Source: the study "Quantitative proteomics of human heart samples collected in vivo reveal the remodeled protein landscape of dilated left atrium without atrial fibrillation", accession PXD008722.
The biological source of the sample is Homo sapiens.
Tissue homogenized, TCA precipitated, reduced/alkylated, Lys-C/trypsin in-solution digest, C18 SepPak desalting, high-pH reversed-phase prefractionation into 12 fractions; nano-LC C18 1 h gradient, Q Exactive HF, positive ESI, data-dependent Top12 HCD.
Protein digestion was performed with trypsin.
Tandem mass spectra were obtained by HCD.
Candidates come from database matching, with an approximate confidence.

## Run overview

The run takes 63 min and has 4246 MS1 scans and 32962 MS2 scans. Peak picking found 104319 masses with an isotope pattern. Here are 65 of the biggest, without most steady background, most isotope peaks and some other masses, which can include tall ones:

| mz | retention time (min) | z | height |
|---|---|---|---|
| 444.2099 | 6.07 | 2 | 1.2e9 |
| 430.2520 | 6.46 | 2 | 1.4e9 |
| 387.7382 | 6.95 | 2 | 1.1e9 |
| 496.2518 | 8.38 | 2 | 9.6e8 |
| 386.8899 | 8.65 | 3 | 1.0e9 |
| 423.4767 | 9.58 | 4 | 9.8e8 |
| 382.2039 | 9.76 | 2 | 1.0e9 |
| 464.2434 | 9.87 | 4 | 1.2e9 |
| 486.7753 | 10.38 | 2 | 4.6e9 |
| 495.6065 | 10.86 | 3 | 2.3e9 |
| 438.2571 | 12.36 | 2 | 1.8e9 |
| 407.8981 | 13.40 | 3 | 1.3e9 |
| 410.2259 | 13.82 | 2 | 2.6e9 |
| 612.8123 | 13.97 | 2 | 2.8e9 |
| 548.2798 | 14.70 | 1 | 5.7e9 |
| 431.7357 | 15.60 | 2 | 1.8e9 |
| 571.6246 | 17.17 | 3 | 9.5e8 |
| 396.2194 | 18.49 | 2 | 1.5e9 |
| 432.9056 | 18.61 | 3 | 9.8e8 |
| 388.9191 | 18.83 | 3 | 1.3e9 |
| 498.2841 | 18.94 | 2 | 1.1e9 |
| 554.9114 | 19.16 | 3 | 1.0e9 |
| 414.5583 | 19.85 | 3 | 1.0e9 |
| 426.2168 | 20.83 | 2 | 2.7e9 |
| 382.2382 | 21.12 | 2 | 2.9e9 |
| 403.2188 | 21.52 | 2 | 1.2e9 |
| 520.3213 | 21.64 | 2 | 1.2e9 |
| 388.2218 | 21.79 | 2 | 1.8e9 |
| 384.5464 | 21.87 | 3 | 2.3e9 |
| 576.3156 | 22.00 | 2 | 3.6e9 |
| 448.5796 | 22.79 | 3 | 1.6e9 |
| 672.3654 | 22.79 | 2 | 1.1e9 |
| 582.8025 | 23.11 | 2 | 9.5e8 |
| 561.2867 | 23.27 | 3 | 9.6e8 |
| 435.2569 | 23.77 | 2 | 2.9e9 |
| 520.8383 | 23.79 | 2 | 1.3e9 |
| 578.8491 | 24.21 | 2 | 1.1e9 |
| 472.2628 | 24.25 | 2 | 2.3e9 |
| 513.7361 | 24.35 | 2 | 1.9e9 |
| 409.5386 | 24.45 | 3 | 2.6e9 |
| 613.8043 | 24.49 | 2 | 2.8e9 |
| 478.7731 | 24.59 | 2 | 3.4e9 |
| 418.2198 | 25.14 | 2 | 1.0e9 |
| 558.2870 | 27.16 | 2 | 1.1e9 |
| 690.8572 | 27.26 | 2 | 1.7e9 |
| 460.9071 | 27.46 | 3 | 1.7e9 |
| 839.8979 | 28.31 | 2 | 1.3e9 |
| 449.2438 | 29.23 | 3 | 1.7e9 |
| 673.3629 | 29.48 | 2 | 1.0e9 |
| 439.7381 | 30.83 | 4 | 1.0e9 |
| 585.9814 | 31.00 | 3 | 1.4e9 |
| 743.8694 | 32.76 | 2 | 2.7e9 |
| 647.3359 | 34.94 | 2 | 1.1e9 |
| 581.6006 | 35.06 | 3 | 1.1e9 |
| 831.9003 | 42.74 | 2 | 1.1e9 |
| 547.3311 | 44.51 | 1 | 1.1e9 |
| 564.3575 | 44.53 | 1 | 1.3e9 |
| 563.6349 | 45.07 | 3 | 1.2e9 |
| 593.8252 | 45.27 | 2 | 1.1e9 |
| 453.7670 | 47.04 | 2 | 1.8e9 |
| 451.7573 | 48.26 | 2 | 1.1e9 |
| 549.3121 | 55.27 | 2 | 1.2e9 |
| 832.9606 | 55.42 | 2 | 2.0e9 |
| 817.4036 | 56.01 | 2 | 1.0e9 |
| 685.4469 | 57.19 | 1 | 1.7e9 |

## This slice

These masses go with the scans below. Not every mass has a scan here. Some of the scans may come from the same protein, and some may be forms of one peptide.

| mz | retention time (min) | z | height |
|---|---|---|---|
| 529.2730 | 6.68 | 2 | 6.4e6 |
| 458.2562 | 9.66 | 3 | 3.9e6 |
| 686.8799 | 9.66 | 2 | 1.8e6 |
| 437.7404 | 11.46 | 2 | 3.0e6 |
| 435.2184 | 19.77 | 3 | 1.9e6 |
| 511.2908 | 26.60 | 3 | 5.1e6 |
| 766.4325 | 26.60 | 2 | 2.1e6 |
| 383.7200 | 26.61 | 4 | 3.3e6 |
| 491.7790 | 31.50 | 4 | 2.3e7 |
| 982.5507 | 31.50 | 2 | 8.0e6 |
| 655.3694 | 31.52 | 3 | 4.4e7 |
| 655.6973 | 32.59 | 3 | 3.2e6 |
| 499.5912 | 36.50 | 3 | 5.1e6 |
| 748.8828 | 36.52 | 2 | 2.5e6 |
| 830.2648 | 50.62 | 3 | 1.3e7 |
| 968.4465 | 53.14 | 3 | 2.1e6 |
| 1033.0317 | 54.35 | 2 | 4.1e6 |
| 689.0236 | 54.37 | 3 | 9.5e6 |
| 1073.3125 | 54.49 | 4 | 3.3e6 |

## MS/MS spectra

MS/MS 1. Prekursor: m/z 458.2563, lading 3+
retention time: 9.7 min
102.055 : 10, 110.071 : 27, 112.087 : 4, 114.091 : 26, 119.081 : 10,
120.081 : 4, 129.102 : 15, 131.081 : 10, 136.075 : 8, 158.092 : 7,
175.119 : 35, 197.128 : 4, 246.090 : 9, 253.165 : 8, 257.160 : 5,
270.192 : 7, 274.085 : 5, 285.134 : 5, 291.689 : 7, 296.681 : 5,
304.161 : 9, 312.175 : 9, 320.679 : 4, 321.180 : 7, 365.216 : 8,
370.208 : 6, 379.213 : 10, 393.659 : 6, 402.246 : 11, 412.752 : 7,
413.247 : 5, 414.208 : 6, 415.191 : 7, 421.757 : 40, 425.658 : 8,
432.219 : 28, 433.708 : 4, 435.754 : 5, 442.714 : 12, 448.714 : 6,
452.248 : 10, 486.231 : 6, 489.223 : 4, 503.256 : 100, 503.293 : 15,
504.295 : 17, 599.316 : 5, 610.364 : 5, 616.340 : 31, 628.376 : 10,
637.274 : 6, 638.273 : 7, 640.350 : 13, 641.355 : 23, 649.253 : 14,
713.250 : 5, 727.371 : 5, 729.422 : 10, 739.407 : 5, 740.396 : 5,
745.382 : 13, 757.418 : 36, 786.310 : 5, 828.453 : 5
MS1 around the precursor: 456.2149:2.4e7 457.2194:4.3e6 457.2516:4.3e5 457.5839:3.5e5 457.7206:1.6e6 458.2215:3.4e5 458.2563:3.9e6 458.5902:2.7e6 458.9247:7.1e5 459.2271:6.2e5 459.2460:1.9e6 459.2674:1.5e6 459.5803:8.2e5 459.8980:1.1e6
Peptide matches:
- LRKTEEIAQER - confident
Peaks accounted for: {"102.06": "immonium E", "112.09": "immonium R-NH3", "158.09": "y1-NH3", "175.12": "y1", "253.17": "b2-NH3", "270.19": "b2", "304.16": "y2", "370.21": "b6-H2O++", "379.21": "b6++", "414.21": "y3-H2O", "415.19": "y3-NH3", "432.22": "y3", "435.75": "b7++", "452.25": "precursor-H2O+++", "486.23": "y4-NH3", "503.26": "y4", "599.32": "y5-NH3", "610.36": "b5-H2O", "616.34": "y5", "628.38": "b5", "727.37": "y6-H2O", "729.42": "a6", "739.41": "b6-H2O", "740.40": "b6-NH3", "745.38": "y6", "757.42": "b6"}

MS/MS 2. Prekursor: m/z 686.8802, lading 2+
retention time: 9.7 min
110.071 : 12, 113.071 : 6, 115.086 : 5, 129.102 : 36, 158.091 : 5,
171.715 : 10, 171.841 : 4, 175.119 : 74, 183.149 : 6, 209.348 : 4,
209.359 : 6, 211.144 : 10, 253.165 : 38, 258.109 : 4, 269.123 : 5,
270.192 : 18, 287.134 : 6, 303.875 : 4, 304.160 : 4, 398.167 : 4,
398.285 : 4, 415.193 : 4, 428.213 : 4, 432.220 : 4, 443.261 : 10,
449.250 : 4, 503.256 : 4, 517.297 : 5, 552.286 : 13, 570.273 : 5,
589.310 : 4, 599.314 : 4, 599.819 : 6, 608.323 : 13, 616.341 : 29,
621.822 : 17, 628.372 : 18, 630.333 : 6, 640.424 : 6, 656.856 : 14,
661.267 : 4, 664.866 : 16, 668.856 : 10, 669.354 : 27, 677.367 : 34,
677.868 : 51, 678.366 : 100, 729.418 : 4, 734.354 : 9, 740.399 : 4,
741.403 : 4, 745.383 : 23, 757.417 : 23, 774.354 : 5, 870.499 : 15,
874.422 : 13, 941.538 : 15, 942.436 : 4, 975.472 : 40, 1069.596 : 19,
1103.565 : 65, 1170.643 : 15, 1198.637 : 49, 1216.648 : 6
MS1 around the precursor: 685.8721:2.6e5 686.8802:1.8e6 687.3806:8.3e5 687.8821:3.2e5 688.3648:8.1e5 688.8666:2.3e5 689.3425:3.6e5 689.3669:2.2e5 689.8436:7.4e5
Same neutral mass as scan 1, at another charge and at about the same time. Shared peaks include scan 1's b5, b6, y1, y2, y3, y4, y5 and y6.
Peptide matches:
- LRKTEEIAQER - confident
Peaks accounted for: {"158.09": "y1-NH3", "175.12": "y1", "253.17": "b2-NH3", "258.11": "int(QE)", "270.19": "b2", "287.13": "y2-NH3", "304.16": "y2", "398.29": "b3", "415.19": "y3-NH3", "432.22": "y3", "503.26": "y4", "552.29": "y9++", "599.31": "y5-NH3", "599.82": "b10++", "616.34": "y5", "621.82": "y10-NH3++", "628.37": "b5", "630.33": "y10++", "677.87": "precursor-H2O++", "678.37": "precursor-NH3++", "729.42": "a6", "740.40": "b6-NH3", "745.38": "y6", "757.42": "b6", "870.50": "b7", "874.42": "y7", "941.54": "b8", "975.47": "y8", "1069.60": "b9", "1103.57": "y9", "1170.64": "a10", "1198.64": "b10"}

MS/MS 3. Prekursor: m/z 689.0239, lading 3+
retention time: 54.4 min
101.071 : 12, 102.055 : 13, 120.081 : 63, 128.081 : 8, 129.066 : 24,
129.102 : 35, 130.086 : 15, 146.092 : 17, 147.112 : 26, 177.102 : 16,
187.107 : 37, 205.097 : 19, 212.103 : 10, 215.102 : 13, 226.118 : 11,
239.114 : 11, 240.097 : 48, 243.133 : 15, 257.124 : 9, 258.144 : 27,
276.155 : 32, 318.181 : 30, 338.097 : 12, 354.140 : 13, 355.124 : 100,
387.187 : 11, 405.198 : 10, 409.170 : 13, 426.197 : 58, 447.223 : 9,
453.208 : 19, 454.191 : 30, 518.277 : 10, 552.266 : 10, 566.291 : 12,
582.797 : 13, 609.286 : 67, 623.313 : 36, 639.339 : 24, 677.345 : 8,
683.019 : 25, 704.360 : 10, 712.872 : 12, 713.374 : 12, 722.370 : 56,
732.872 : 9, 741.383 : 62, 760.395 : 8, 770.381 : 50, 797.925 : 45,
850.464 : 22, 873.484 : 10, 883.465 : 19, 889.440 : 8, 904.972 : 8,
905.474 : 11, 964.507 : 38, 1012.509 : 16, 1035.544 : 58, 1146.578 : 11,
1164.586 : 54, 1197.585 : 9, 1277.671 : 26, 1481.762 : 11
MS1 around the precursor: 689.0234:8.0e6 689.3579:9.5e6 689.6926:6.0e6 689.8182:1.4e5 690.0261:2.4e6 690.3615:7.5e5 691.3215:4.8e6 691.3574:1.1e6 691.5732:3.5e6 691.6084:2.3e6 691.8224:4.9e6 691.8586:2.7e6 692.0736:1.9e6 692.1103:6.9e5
Peptide matches:
- QQDVLGFLEANKIGFEEK - confident
Peaks accounted for: {"101.07": "a1", "102.06": "immonium E", "120.08": "immonium F", "129.10": "y1-H2O", "130.09": "y1-NH3", "147.11": "y1", "177.10": "int(GF-CO)", "187.11": "int(DV-CO)", "205.10": "int(GF)", "215.10": "int(DV)", "239.11": "b2-H2O", "240.10": "b2-NH3", "243.13": "int(LE)", "257.12": "b2", "258.14": "y2-H2O", "276.16": "y2", "318.18": "int(LGF)", "354.14": "b3-H2O", "355.12": "b3-NH3", "387.19": "y3-H2O", "405.20": "y3", "447.22": "int(GFLE)", "453.21": "b4-H2O", "454.19": "b4-NH3", "518.28": "y9++", "552.27": "y4", "566.29": "b5-H2O", "582.80": "y10++", "609.29": "y5", "623.31": "b6-H2O", "639.34": "y11++", "683.02": "precursor-H2O+++", "704.36": "y6-H2O", "712.87": "y12++", "713.37": "y12++ M+1", "722.37": "y6", "732.87": "y13-NH3++", "741.38": "y13++", "770.38": "b7-H2O", "797.93": "y14++", "850.46": "y7", "883.47": "b8-H2O", "904.97": "y16++", "905.47": "y16++ M+1", "964.51": "y8", "1012.51": "b9-H2O", "1035.54": "y9", "1146.58": "y10-H2O", "1164.59": "y10", "1197.59": "b11-H2O", "1277.67": "y11", "1481.76": "y13"}

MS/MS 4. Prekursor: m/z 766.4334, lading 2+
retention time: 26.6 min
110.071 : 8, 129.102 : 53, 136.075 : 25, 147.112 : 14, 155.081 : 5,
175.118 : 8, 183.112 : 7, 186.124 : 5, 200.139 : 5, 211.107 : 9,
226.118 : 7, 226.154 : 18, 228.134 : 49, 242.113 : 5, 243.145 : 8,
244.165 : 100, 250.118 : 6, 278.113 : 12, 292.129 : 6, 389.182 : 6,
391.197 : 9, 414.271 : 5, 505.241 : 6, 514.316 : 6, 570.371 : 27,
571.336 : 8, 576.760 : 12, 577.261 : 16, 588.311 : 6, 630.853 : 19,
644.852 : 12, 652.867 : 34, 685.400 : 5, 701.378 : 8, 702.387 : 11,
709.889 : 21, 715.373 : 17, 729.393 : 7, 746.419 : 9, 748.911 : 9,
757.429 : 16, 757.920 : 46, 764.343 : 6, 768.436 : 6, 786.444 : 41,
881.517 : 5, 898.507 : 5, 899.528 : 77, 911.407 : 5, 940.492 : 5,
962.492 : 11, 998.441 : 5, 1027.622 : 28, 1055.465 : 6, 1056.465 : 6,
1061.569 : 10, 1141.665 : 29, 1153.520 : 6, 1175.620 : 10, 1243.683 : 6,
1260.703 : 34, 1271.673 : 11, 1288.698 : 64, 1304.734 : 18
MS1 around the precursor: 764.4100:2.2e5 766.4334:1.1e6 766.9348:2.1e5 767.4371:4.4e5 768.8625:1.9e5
Peptide matches:
- LNYNKLTDRGLPK - confident
Peaks accounted for: {"129.10": "y1-H2O", "136.08": "immonium Y", "147.11": "y1", "200.14": "a2", "211.11": "b2-NH3", "226.15": "y2-H2O", "228.13": "b2", "243.15": "int(NK)", "244.17": "y2", "250.12": "int(NY-CO)", "278.11": "int(NY)", "391.20": "b3", "414.27": "y4", "505.24": "b4", "514.32": "y9++", "570.37": "y5", "571.34": "y10++", "588.31": "b10++", "644.85": "b11++", "652.87": "y11++", "685.40": "y6", "701.38": "y12-NH3++", "709.89": "y12++", "729.39": "b6-NH3", "746.42": "b6", "757.43": "precursor-H2O++", "757.92": "precursor-NH3++", "768.44": "y7-H2O", "786.44": "y7", "881.52": "y8-H2O", "899.53": "y8", "962.49": "b8", "1027.62": "y9", "1141.67": "y10", "1175.62": "b10", "1260.70": "a11", "1271.67": "b11-NH3", "1288.70": "b11", "1304.73": "y11"}

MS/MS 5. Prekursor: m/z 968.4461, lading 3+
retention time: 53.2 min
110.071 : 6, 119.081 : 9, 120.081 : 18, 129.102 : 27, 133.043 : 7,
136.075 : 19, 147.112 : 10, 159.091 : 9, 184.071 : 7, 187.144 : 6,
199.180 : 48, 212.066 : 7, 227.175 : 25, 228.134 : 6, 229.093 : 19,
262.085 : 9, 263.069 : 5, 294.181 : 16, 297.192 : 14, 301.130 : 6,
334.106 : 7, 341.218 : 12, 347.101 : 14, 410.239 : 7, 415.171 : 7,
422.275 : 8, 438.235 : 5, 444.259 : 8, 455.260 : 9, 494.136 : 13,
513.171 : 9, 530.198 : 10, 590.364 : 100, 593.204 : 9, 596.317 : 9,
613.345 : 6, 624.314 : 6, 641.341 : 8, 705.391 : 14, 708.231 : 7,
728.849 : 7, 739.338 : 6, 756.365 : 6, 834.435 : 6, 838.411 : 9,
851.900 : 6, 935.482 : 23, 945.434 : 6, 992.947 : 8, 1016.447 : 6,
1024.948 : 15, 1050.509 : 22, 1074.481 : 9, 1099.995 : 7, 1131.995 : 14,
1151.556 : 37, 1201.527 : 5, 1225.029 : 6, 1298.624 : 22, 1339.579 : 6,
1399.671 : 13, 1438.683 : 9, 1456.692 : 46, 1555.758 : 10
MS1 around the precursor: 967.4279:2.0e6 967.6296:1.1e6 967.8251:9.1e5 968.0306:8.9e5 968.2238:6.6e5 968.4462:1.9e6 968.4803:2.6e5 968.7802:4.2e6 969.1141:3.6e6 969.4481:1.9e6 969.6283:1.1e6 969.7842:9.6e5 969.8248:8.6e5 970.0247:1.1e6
Peptide matches:
- LLNNWDVC(+57.02)ADM(+15.99)VGTFTDTEDPAKFK - confident
Peaks accounted for: {"120.08": "immonium F", "129.10": "y1-H2O", "133.04": "immonium C(cam)", "147.11": "y1", "159.09": "immonium W", "199.18": "a2", "227.18": "b2", "228.13": "int(LN)", "229.09": "int(NN)", "263.07": "int(DM(+15.99))", "294.18": "y2", "297.19": "int(PAK)", "301.13": "int(NW)", "334.11": "int(ADM(+15.99))", "341.22": "b3", "347.10": "int(C(+57.02)AD)", "415.17": "int(NNW)", "422.28": "y3", "438.24": "b4-NH3", "444.26": "int(PAKF)", "455.26": "b4", "494.14": "int(C(+57.02)ADM(+15.99))", "530.20": "int(NNWD)", "590.36": "y5", "613.35": "a5", "624.31": "b5-NH3", "641.34": "b5", "705.39": "y6", "728.85": "y13++", "739.34": "b6-NH3", "756.37": "b6", "834.44": "y7", "838.41": "b7-NH3", "851.90": "y15++", "935.48": "y8", "992.95": "y18-CH4SO++", "1024.95": "y18++", "1050.51": "y9", "1074.48": "y19++", "1100.00": "y20-CH4SO++", "1132.00": "y20++", "1151.56": "y10", "1201.53": "b10", "1225.03": "y21++", "1298.62": "y11", "1399.67": "y12", "1438.68": "y13-H2O", "1456.69": "y13", "1555.76": "y14"}

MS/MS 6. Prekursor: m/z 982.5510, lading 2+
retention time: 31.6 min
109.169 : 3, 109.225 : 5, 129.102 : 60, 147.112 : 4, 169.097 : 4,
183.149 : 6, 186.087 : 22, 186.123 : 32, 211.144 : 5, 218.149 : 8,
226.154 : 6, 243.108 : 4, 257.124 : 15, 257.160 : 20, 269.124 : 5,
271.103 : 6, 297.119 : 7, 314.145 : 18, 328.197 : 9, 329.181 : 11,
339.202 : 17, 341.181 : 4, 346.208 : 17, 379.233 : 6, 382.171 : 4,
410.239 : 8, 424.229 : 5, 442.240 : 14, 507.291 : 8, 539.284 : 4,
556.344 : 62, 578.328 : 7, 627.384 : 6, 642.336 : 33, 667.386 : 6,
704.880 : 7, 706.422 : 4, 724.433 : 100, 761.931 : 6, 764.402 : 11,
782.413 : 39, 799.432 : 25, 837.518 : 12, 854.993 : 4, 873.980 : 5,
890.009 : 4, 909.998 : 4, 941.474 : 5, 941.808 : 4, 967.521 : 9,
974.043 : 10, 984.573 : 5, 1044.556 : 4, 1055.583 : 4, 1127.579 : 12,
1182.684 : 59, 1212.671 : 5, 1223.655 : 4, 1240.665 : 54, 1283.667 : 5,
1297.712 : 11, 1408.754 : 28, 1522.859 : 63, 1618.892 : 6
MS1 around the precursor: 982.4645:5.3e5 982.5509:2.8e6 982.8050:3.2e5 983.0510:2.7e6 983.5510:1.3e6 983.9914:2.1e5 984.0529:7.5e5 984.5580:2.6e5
Peptide matches:
- ANAGKPKDPTFIPAPIQAK - confident
Peaks accounted for: {"129.10": "y1-H2O", "147.11": "y1", "169.10": "int(PA)", "183.15": "int(IP-CO)", "186.09": "b2", "186.12": "int(GK)", "211.14": "int(IP)", "218.15": "y2", "226.15": "int(KP)", "243.11": "int(NAG)", "257.12": "b3", "257.16": "int(AGK)", "297.12": "b4-NH3", "314.15": "b4", "328.20": "y3-H2O", "329.18": "y3-NH3", "339.20": "int(PIQ)", "341.18": "int(PKD)", "346.21": "y3", "379.23": "int(IPAP)", "410.24": "int(APIQ)", "424.23": "b5-H2O", "442.24": "b5", "507.29": "int(PAPIQ)", "539.28": "int(PKDPT)", "556.34": "y5", "578.33": "int(PAPIQA)", "627.38": "y6", "667.39": "b7", "704.88": "b14++", "724.43": "y7", "761.93": "y14++", "764.40": "b8-H2O", "782.41": "b8", "837.52": "y8", "873.98": "b17++", "890.01": "y17++", "974.04": "precursor-NH3++", "1127.58": "b11", "1182.68": "y11", "1212.67": "a12", "1240.67": "b12", "1297.71": "y12", "1408.75": "b14", "1522.86": "y14", "1618.89": "b16"}

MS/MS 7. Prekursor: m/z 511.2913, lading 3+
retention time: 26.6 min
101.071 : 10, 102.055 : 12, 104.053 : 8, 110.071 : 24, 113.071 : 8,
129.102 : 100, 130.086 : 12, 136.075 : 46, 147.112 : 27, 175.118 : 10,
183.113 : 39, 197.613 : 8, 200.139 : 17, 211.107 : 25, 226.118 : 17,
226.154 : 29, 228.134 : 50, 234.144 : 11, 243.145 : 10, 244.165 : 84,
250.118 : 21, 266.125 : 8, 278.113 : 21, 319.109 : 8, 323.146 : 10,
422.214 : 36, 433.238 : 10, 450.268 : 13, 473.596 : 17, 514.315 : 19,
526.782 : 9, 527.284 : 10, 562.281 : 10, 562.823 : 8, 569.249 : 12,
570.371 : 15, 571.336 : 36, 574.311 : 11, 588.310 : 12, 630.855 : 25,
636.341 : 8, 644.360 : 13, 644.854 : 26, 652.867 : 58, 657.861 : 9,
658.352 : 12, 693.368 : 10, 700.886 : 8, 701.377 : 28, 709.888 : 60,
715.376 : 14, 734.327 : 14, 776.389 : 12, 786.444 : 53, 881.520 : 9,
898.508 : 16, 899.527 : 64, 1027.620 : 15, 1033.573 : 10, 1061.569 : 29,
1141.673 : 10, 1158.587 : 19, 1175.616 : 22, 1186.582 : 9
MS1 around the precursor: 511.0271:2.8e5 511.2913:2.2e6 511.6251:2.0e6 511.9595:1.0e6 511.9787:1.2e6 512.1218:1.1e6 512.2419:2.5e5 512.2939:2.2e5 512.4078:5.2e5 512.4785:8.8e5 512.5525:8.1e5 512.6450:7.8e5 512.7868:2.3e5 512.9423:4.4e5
Same neutral mass as scan 4, at another charge and at about the same time. Recurring here: that scan's y7, y8, y9, y9++, y10, y10++, y11++ and y12++.
Peptide matches:
- LNYNKLTDRGLPK - confident
Peaks accounted for: {"129.10": "y1-H2O", "130.09": "y1-NH3", "136.08": "immonium Y", "147.11": "y1", "200.14": "a2", "211.11": "b2-NH3", "226.15": "y2-H2O", "228.13": "b2", "243.15": "int(NK)", "244.17": "y2", "250.12": "int(NY-CO)", "278.11": "int(NY)", "450.27": "y8++", "473.60": "y12+++", "514.32": "y9++", "562.82": "y10-NH3++", "570.37": "y5", "571.34": "y10++", "588.31": "b10++", "636.34": "b11-NH3++", "644.36": "y11-NH3++", "644.85": "b11++", "652.87": "y11++", "700.89": "y12-H2O++", "701.38": "y12-NH3++", "709.89": "y12++", "786.44": "y7", "881.52": "y8-H2O", "899.53": "y8", "1027.62": "y9", "1141.67": "y10", "1158.59": "b10-NH3", "1175.62": "b10"}

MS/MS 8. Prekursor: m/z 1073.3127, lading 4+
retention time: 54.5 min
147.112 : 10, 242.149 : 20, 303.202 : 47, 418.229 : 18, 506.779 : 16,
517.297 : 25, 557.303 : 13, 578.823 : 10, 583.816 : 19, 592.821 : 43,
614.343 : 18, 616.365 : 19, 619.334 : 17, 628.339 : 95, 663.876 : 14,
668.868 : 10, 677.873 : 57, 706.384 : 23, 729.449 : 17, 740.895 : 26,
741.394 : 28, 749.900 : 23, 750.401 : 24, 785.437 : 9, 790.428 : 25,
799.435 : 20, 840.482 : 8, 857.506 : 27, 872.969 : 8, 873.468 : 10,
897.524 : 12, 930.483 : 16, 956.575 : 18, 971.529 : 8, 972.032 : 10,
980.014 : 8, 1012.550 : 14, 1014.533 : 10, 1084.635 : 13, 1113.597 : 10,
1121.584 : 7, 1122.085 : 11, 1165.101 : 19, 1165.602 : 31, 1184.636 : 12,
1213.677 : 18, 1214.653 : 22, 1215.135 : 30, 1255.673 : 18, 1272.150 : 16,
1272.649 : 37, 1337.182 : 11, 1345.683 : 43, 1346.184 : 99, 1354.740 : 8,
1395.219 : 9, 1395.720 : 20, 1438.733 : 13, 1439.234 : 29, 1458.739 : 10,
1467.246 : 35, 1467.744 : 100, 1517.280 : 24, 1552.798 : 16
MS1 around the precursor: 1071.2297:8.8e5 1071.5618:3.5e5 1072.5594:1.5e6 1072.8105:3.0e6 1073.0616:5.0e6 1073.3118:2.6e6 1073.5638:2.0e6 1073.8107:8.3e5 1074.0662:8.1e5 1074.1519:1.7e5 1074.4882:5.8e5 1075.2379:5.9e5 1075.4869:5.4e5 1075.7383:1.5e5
Peptide matches: no confident match

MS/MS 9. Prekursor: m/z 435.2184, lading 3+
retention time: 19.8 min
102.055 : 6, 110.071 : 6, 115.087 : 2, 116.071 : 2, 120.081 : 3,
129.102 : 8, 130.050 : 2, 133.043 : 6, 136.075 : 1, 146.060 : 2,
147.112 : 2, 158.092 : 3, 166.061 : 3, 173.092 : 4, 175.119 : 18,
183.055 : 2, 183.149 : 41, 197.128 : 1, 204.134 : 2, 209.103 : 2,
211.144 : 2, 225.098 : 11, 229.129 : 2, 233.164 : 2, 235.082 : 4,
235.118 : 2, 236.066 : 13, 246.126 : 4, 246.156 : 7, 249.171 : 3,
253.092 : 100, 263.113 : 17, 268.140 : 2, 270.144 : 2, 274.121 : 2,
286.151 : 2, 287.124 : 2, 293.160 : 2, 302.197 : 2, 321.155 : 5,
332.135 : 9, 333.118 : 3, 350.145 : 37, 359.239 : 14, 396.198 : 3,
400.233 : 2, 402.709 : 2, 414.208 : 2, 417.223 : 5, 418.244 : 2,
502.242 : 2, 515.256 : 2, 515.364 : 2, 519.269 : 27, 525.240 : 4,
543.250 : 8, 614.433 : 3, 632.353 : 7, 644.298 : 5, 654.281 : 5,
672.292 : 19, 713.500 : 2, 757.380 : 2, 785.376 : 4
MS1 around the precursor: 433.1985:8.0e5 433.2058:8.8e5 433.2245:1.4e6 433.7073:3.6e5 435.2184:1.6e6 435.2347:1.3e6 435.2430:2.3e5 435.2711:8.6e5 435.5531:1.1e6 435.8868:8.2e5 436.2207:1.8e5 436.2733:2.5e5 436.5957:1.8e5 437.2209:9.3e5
Peptide matches:
- Q(+0.98)RQEELC(+57.02)LAR - probable
Peaks accounted for: {"102.06": "a1", "133.04": "immonium C(cam)", "158.09": "y1-NH3", "175.12": "y1", "229.13": "y2-NH3", "246.16": "y2", "268.14": "b2-H2O", "286.15": "b2", "359.24": "y3", "396.20": "b3-H2O", "414.21": "b3", "502.24": "y4-NH3", "515.26": "a4", "519.27": "y4", "525.24": "b4-H2O", "543.25": "b4", "632.35": "y5", "644.30": "a5", "654.28": "b5-H2O", "672.29": "b5", "757.38": "a6", "785.38": "b6"}

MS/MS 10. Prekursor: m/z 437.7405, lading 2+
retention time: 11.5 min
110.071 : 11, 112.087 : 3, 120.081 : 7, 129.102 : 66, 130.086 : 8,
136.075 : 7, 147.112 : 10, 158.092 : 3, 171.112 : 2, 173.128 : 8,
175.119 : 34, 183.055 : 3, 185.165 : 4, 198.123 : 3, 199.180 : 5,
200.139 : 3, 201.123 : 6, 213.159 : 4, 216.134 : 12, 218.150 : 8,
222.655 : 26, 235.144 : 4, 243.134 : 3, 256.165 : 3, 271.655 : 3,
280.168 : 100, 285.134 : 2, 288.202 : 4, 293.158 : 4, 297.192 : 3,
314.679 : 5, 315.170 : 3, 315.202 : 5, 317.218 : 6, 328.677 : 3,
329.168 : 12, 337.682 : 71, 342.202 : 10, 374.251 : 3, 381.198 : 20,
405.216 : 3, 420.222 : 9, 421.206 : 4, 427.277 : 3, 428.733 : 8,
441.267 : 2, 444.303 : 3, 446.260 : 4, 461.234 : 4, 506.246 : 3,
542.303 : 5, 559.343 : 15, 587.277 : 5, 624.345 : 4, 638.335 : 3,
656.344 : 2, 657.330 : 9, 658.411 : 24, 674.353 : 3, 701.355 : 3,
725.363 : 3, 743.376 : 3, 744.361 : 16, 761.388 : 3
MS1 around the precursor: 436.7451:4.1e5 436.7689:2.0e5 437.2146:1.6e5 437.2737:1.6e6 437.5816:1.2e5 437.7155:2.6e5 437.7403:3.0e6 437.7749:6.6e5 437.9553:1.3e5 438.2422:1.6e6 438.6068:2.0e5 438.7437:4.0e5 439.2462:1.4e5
Peptide matches:
- LSDRDIR - possible
- LSRDDIR - unlikely
The peaks leave doubt about the order of one residue pair.
Peaks accounted for (best match): {"112.09": "immonium R-NH3", "158.09": "y1-NH3", "173.13": "a2", "175.12": "y1", "201.12": "b2", "271.66": "y4-NH3++", "280.17": "y4++", "285.13": "b5-H2O++", "288.20": "y2", "328.68": "y5-H2O++", "329.17": "y5-NH3++", "337.68": "y5++", "381.20": "y6++", "428.73": "precursor-H2O++", "542.30": "y4-NH3", "587.28": "b5", "656.34": "y5-H2O", "657.33": "y5-NH3", "674.35": "y5", "743.38": "y6-H2O", "744.36": "y6-NH3", "761.39": "y6"}

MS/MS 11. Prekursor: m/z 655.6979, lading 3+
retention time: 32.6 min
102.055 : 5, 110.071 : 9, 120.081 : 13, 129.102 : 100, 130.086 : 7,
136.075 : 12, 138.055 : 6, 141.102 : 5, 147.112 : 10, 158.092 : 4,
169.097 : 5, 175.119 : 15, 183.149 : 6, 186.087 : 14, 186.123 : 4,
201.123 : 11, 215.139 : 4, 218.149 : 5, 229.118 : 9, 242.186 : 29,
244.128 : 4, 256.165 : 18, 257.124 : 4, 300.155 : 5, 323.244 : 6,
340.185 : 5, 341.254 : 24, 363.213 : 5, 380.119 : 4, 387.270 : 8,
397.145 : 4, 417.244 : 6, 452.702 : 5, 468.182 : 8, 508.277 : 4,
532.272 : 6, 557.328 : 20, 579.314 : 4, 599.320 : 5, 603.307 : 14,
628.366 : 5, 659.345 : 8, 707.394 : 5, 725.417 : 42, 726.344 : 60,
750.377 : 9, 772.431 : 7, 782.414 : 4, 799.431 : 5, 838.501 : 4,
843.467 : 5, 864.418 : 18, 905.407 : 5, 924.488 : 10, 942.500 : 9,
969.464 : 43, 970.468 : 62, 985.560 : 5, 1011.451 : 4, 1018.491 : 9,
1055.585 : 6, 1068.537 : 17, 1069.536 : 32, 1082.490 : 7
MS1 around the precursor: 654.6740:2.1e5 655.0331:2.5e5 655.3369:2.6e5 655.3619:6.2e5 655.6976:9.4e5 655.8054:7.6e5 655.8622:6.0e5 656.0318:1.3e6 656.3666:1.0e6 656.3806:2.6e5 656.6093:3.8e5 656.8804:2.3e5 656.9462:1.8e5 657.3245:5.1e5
Against scan 6, the neutral mass is about 0.98 Da heavier. Recurring here: that scan's b2, b3, b8, y1 and y2. Moved by the same mass: scan 6's y5 to 557.33, y6 to 628.37, y7 to 725.42, y8 to 838.50.
Peptide matches:
- ANAGKPKDPTFIPAPIQ(+0.98)AK - probable
Peaks accounted for: {"120.08": "immonium F", "129.10": "y1-H2O", "130.09": "y1-NH3", "147.11": "y1", "158.09": "a2", "186.09": "b2", "201.12": "y2-NH3", "218.15": "y2", "257.12": "b3", "363.21": "y7++", "557.33": "y5", "628.37": "y6", "725.42": "y7", "782.41": "b8", "838.50": "y8"}

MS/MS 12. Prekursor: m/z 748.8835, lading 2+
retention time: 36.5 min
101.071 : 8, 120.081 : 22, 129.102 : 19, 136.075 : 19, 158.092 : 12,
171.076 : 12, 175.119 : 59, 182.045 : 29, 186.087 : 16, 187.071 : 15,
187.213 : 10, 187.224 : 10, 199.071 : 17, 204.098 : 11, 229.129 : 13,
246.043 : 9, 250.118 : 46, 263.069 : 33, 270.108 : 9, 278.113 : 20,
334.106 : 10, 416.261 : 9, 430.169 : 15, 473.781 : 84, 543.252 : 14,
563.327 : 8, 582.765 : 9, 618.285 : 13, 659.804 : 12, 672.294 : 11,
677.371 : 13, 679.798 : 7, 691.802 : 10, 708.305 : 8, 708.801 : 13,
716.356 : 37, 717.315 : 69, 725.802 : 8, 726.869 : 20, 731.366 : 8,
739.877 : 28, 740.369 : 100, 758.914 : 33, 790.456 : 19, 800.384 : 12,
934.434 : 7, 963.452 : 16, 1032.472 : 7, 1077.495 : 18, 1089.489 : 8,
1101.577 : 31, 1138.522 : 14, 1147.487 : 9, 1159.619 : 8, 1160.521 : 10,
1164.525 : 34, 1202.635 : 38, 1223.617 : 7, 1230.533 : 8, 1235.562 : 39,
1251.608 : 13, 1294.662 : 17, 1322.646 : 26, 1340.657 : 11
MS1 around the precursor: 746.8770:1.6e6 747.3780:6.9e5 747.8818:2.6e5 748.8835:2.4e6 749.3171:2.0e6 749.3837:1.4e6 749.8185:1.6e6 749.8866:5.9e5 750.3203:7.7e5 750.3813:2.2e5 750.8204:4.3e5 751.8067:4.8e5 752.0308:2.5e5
Peptide matches:
- NYTGDRLNFGLAR - confident
Peaks accounted for: {"120.08": "immonium F", "136.08": "immonium Y", "158.09": "y1-NH3", "175.12": "y1", "229.13": "y2-NH3", "250.12": "a2", "278.11": "b2", "416.26": "y4", "473.78": "y8++", "563.33": "y5", "677.37": "y6", "739.88": "precursor-H2O++", "740.37": "precursor-NH3++", "790.46": "y7", "934.43": "b8", "1101.58": "y10-NH3", "1138.52": "b10", "1202.64": "y11-NH3", "1223.62": "a11", "1251.61": "b11", "1322.65": "b12"}

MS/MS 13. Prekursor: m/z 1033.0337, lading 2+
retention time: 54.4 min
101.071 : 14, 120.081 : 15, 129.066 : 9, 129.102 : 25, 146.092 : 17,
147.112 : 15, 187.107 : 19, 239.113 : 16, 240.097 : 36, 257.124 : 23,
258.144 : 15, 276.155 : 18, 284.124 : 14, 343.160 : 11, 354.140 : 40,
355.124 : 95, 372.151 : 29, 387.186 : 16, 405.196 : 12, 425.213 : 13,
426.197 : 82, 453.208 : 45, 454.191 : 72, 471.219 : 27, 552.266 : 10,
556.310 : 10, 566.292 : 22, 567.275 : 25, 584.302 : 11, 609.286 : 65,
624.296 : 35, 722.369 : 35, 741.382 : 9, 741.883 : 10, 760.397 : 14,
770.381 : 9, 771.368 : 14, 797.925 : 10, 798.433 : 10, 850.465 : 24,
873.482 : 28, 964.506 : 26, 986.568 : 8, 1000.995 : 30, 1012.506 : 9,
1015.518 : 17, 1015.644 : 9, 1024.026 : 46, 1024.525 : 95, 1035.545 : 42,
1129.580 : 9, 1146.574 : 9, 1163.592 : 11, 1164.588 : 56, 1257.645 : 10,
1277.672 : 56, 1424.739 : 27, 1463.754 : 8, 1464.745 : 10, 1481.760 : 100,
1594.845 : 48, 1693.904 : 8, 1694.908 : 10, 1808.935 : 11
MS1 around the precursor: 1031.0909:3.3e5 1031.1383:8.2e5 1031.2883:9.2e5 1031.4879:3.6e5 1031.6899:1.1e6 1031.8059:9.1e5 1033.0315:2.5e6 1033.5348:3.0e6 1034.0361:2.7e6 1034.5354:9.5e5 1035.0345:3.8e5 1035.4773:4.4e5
The same neutral mass as scan 3, at another charge and at about the same time. Recurring here: scan 3's y7, y8, y9, y10, y11, y13, y13++ and y14++.
Peptide matches:
- QQDVLGFLEANKIGFEEK - confident
Peaks accounted for: {"101.07": "a1", "120.08": "immonium F", "129.10": "y1-H2O", "147.11": "y1", "239.11": "b2-H2O", "240.10": "b2-NH3", "257.12": "b2", "258.14": "y2-H2O", "276.16": "y2", "343.16": "int(QDV)", "354.14": "b3-H2O", "355.12": "b3-NH3", "372.15": "b3", "387.19": "y3-H2O", "405.20": "y3", "453.21": "b4-H2O", "454.19": "b4-NH3", "471.22": "b4", "552.27": "y4", "556.31": "a5", "566.29": "b5-H2O", "567.28": "b5-NH3", "584.30": "b5", "609.29": "y5", "624.30": "b6-NH3", "722.37": "y6", "741.38": "y13++", "741.88": "y13++ M+1", "770.38": "b7-H2O", "771.37": "b7-NH3", "797.93": "y14++", "798.43": "y14++ M+1", "850.47": "y7", "964.51": "y8", "1012.51": "b9-H2O", "1024.03": "precursor-H2O++", "1024.53": "precursor-NH3++", "1035.55": "y9", "1146.57": "y10-H2O", "1164.59": "y10", "1277.67": "y11", "1424.74": "y12", "1463.75": "y13-H2O", "1464.75": "y13-NH3", "1481.76": "y13", "1594.85": "y14", "1693.90": "y15", "1694.91": "y15 M+1", "1808.94": "y16"}

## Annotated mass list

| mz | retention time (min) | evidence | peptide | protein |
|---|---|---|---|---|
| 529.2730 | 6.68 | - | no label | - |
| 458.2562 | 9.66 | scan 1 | LRKTEEIAQER | KIF13A (or a close relative) |
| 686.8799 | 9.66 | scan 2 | LRKTEEIAQER | KIF13A (or a close relative) |
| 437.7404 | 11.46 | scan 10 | LSDRDIR (uncertain) | - |
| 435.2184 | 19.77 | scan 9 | Q(+0.98)RQEELC(+57.02)LAR | RBP4 |
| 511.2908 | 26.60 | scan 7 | LNYNKLTDRGLPK | PRELP |
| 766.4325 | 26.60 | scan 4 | LNYNKLTDRGLPK | PRELP |
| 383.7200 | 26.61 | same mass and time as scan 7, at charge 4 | LNYNKLTDRGLPK | PRELP |
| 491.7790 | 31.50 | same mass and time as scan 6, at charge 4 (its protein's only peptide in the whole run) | ANAGKPKDPTFIPAPIQAK | AGT (rests on one peptide) |
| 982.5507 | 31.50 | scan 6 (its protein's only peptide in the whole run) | ANAGKPKDPTFIPAPIQAK | AGT (rests on one peptide) |
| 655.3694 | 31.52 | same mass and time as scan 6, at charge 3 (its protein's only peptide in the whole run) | ANAGKPKDPTFIPAPIQAK | AGT (rests on one peptide) |
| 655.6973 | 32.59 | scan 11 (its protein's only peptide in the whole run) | ANAGKPKDPTFIPAPIQ(+0.98)AK | AGT (rests on one peptide) |
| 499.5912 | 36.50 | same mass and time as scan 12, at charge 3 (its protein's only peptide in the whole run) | NYTGDRLNFGLAR | TKFC (rests on one peptide) |
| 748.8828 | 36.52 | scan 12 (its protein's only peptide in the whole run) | NYTGDRLNFGLAR | TKFC (rests on one peptide) |
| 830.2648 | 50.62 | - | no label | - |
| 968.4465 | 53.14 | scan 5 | LLNNWDVC(+57.02)ADM(+15.99)VGTFTDTEDPAKFK | RBP4 |
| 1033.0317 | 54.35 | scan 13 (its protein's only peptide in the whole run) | QQDVLGFLEANKIGFEEK | SH3BGRL (rests on one peptide) |
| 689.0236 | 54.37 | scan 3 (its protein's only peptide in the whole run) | QQDVLGFLEANKIGFEEK | SH3BGRL (rests on one peptide) |
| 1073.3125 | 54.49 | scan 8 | no label | - |

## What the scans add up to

- Scans 5 and 9: 2 peptides of Retinol-binding protein 4 (RBP4, P02753). These scans cover residues 81-105 and 172-181 of its 201 residues.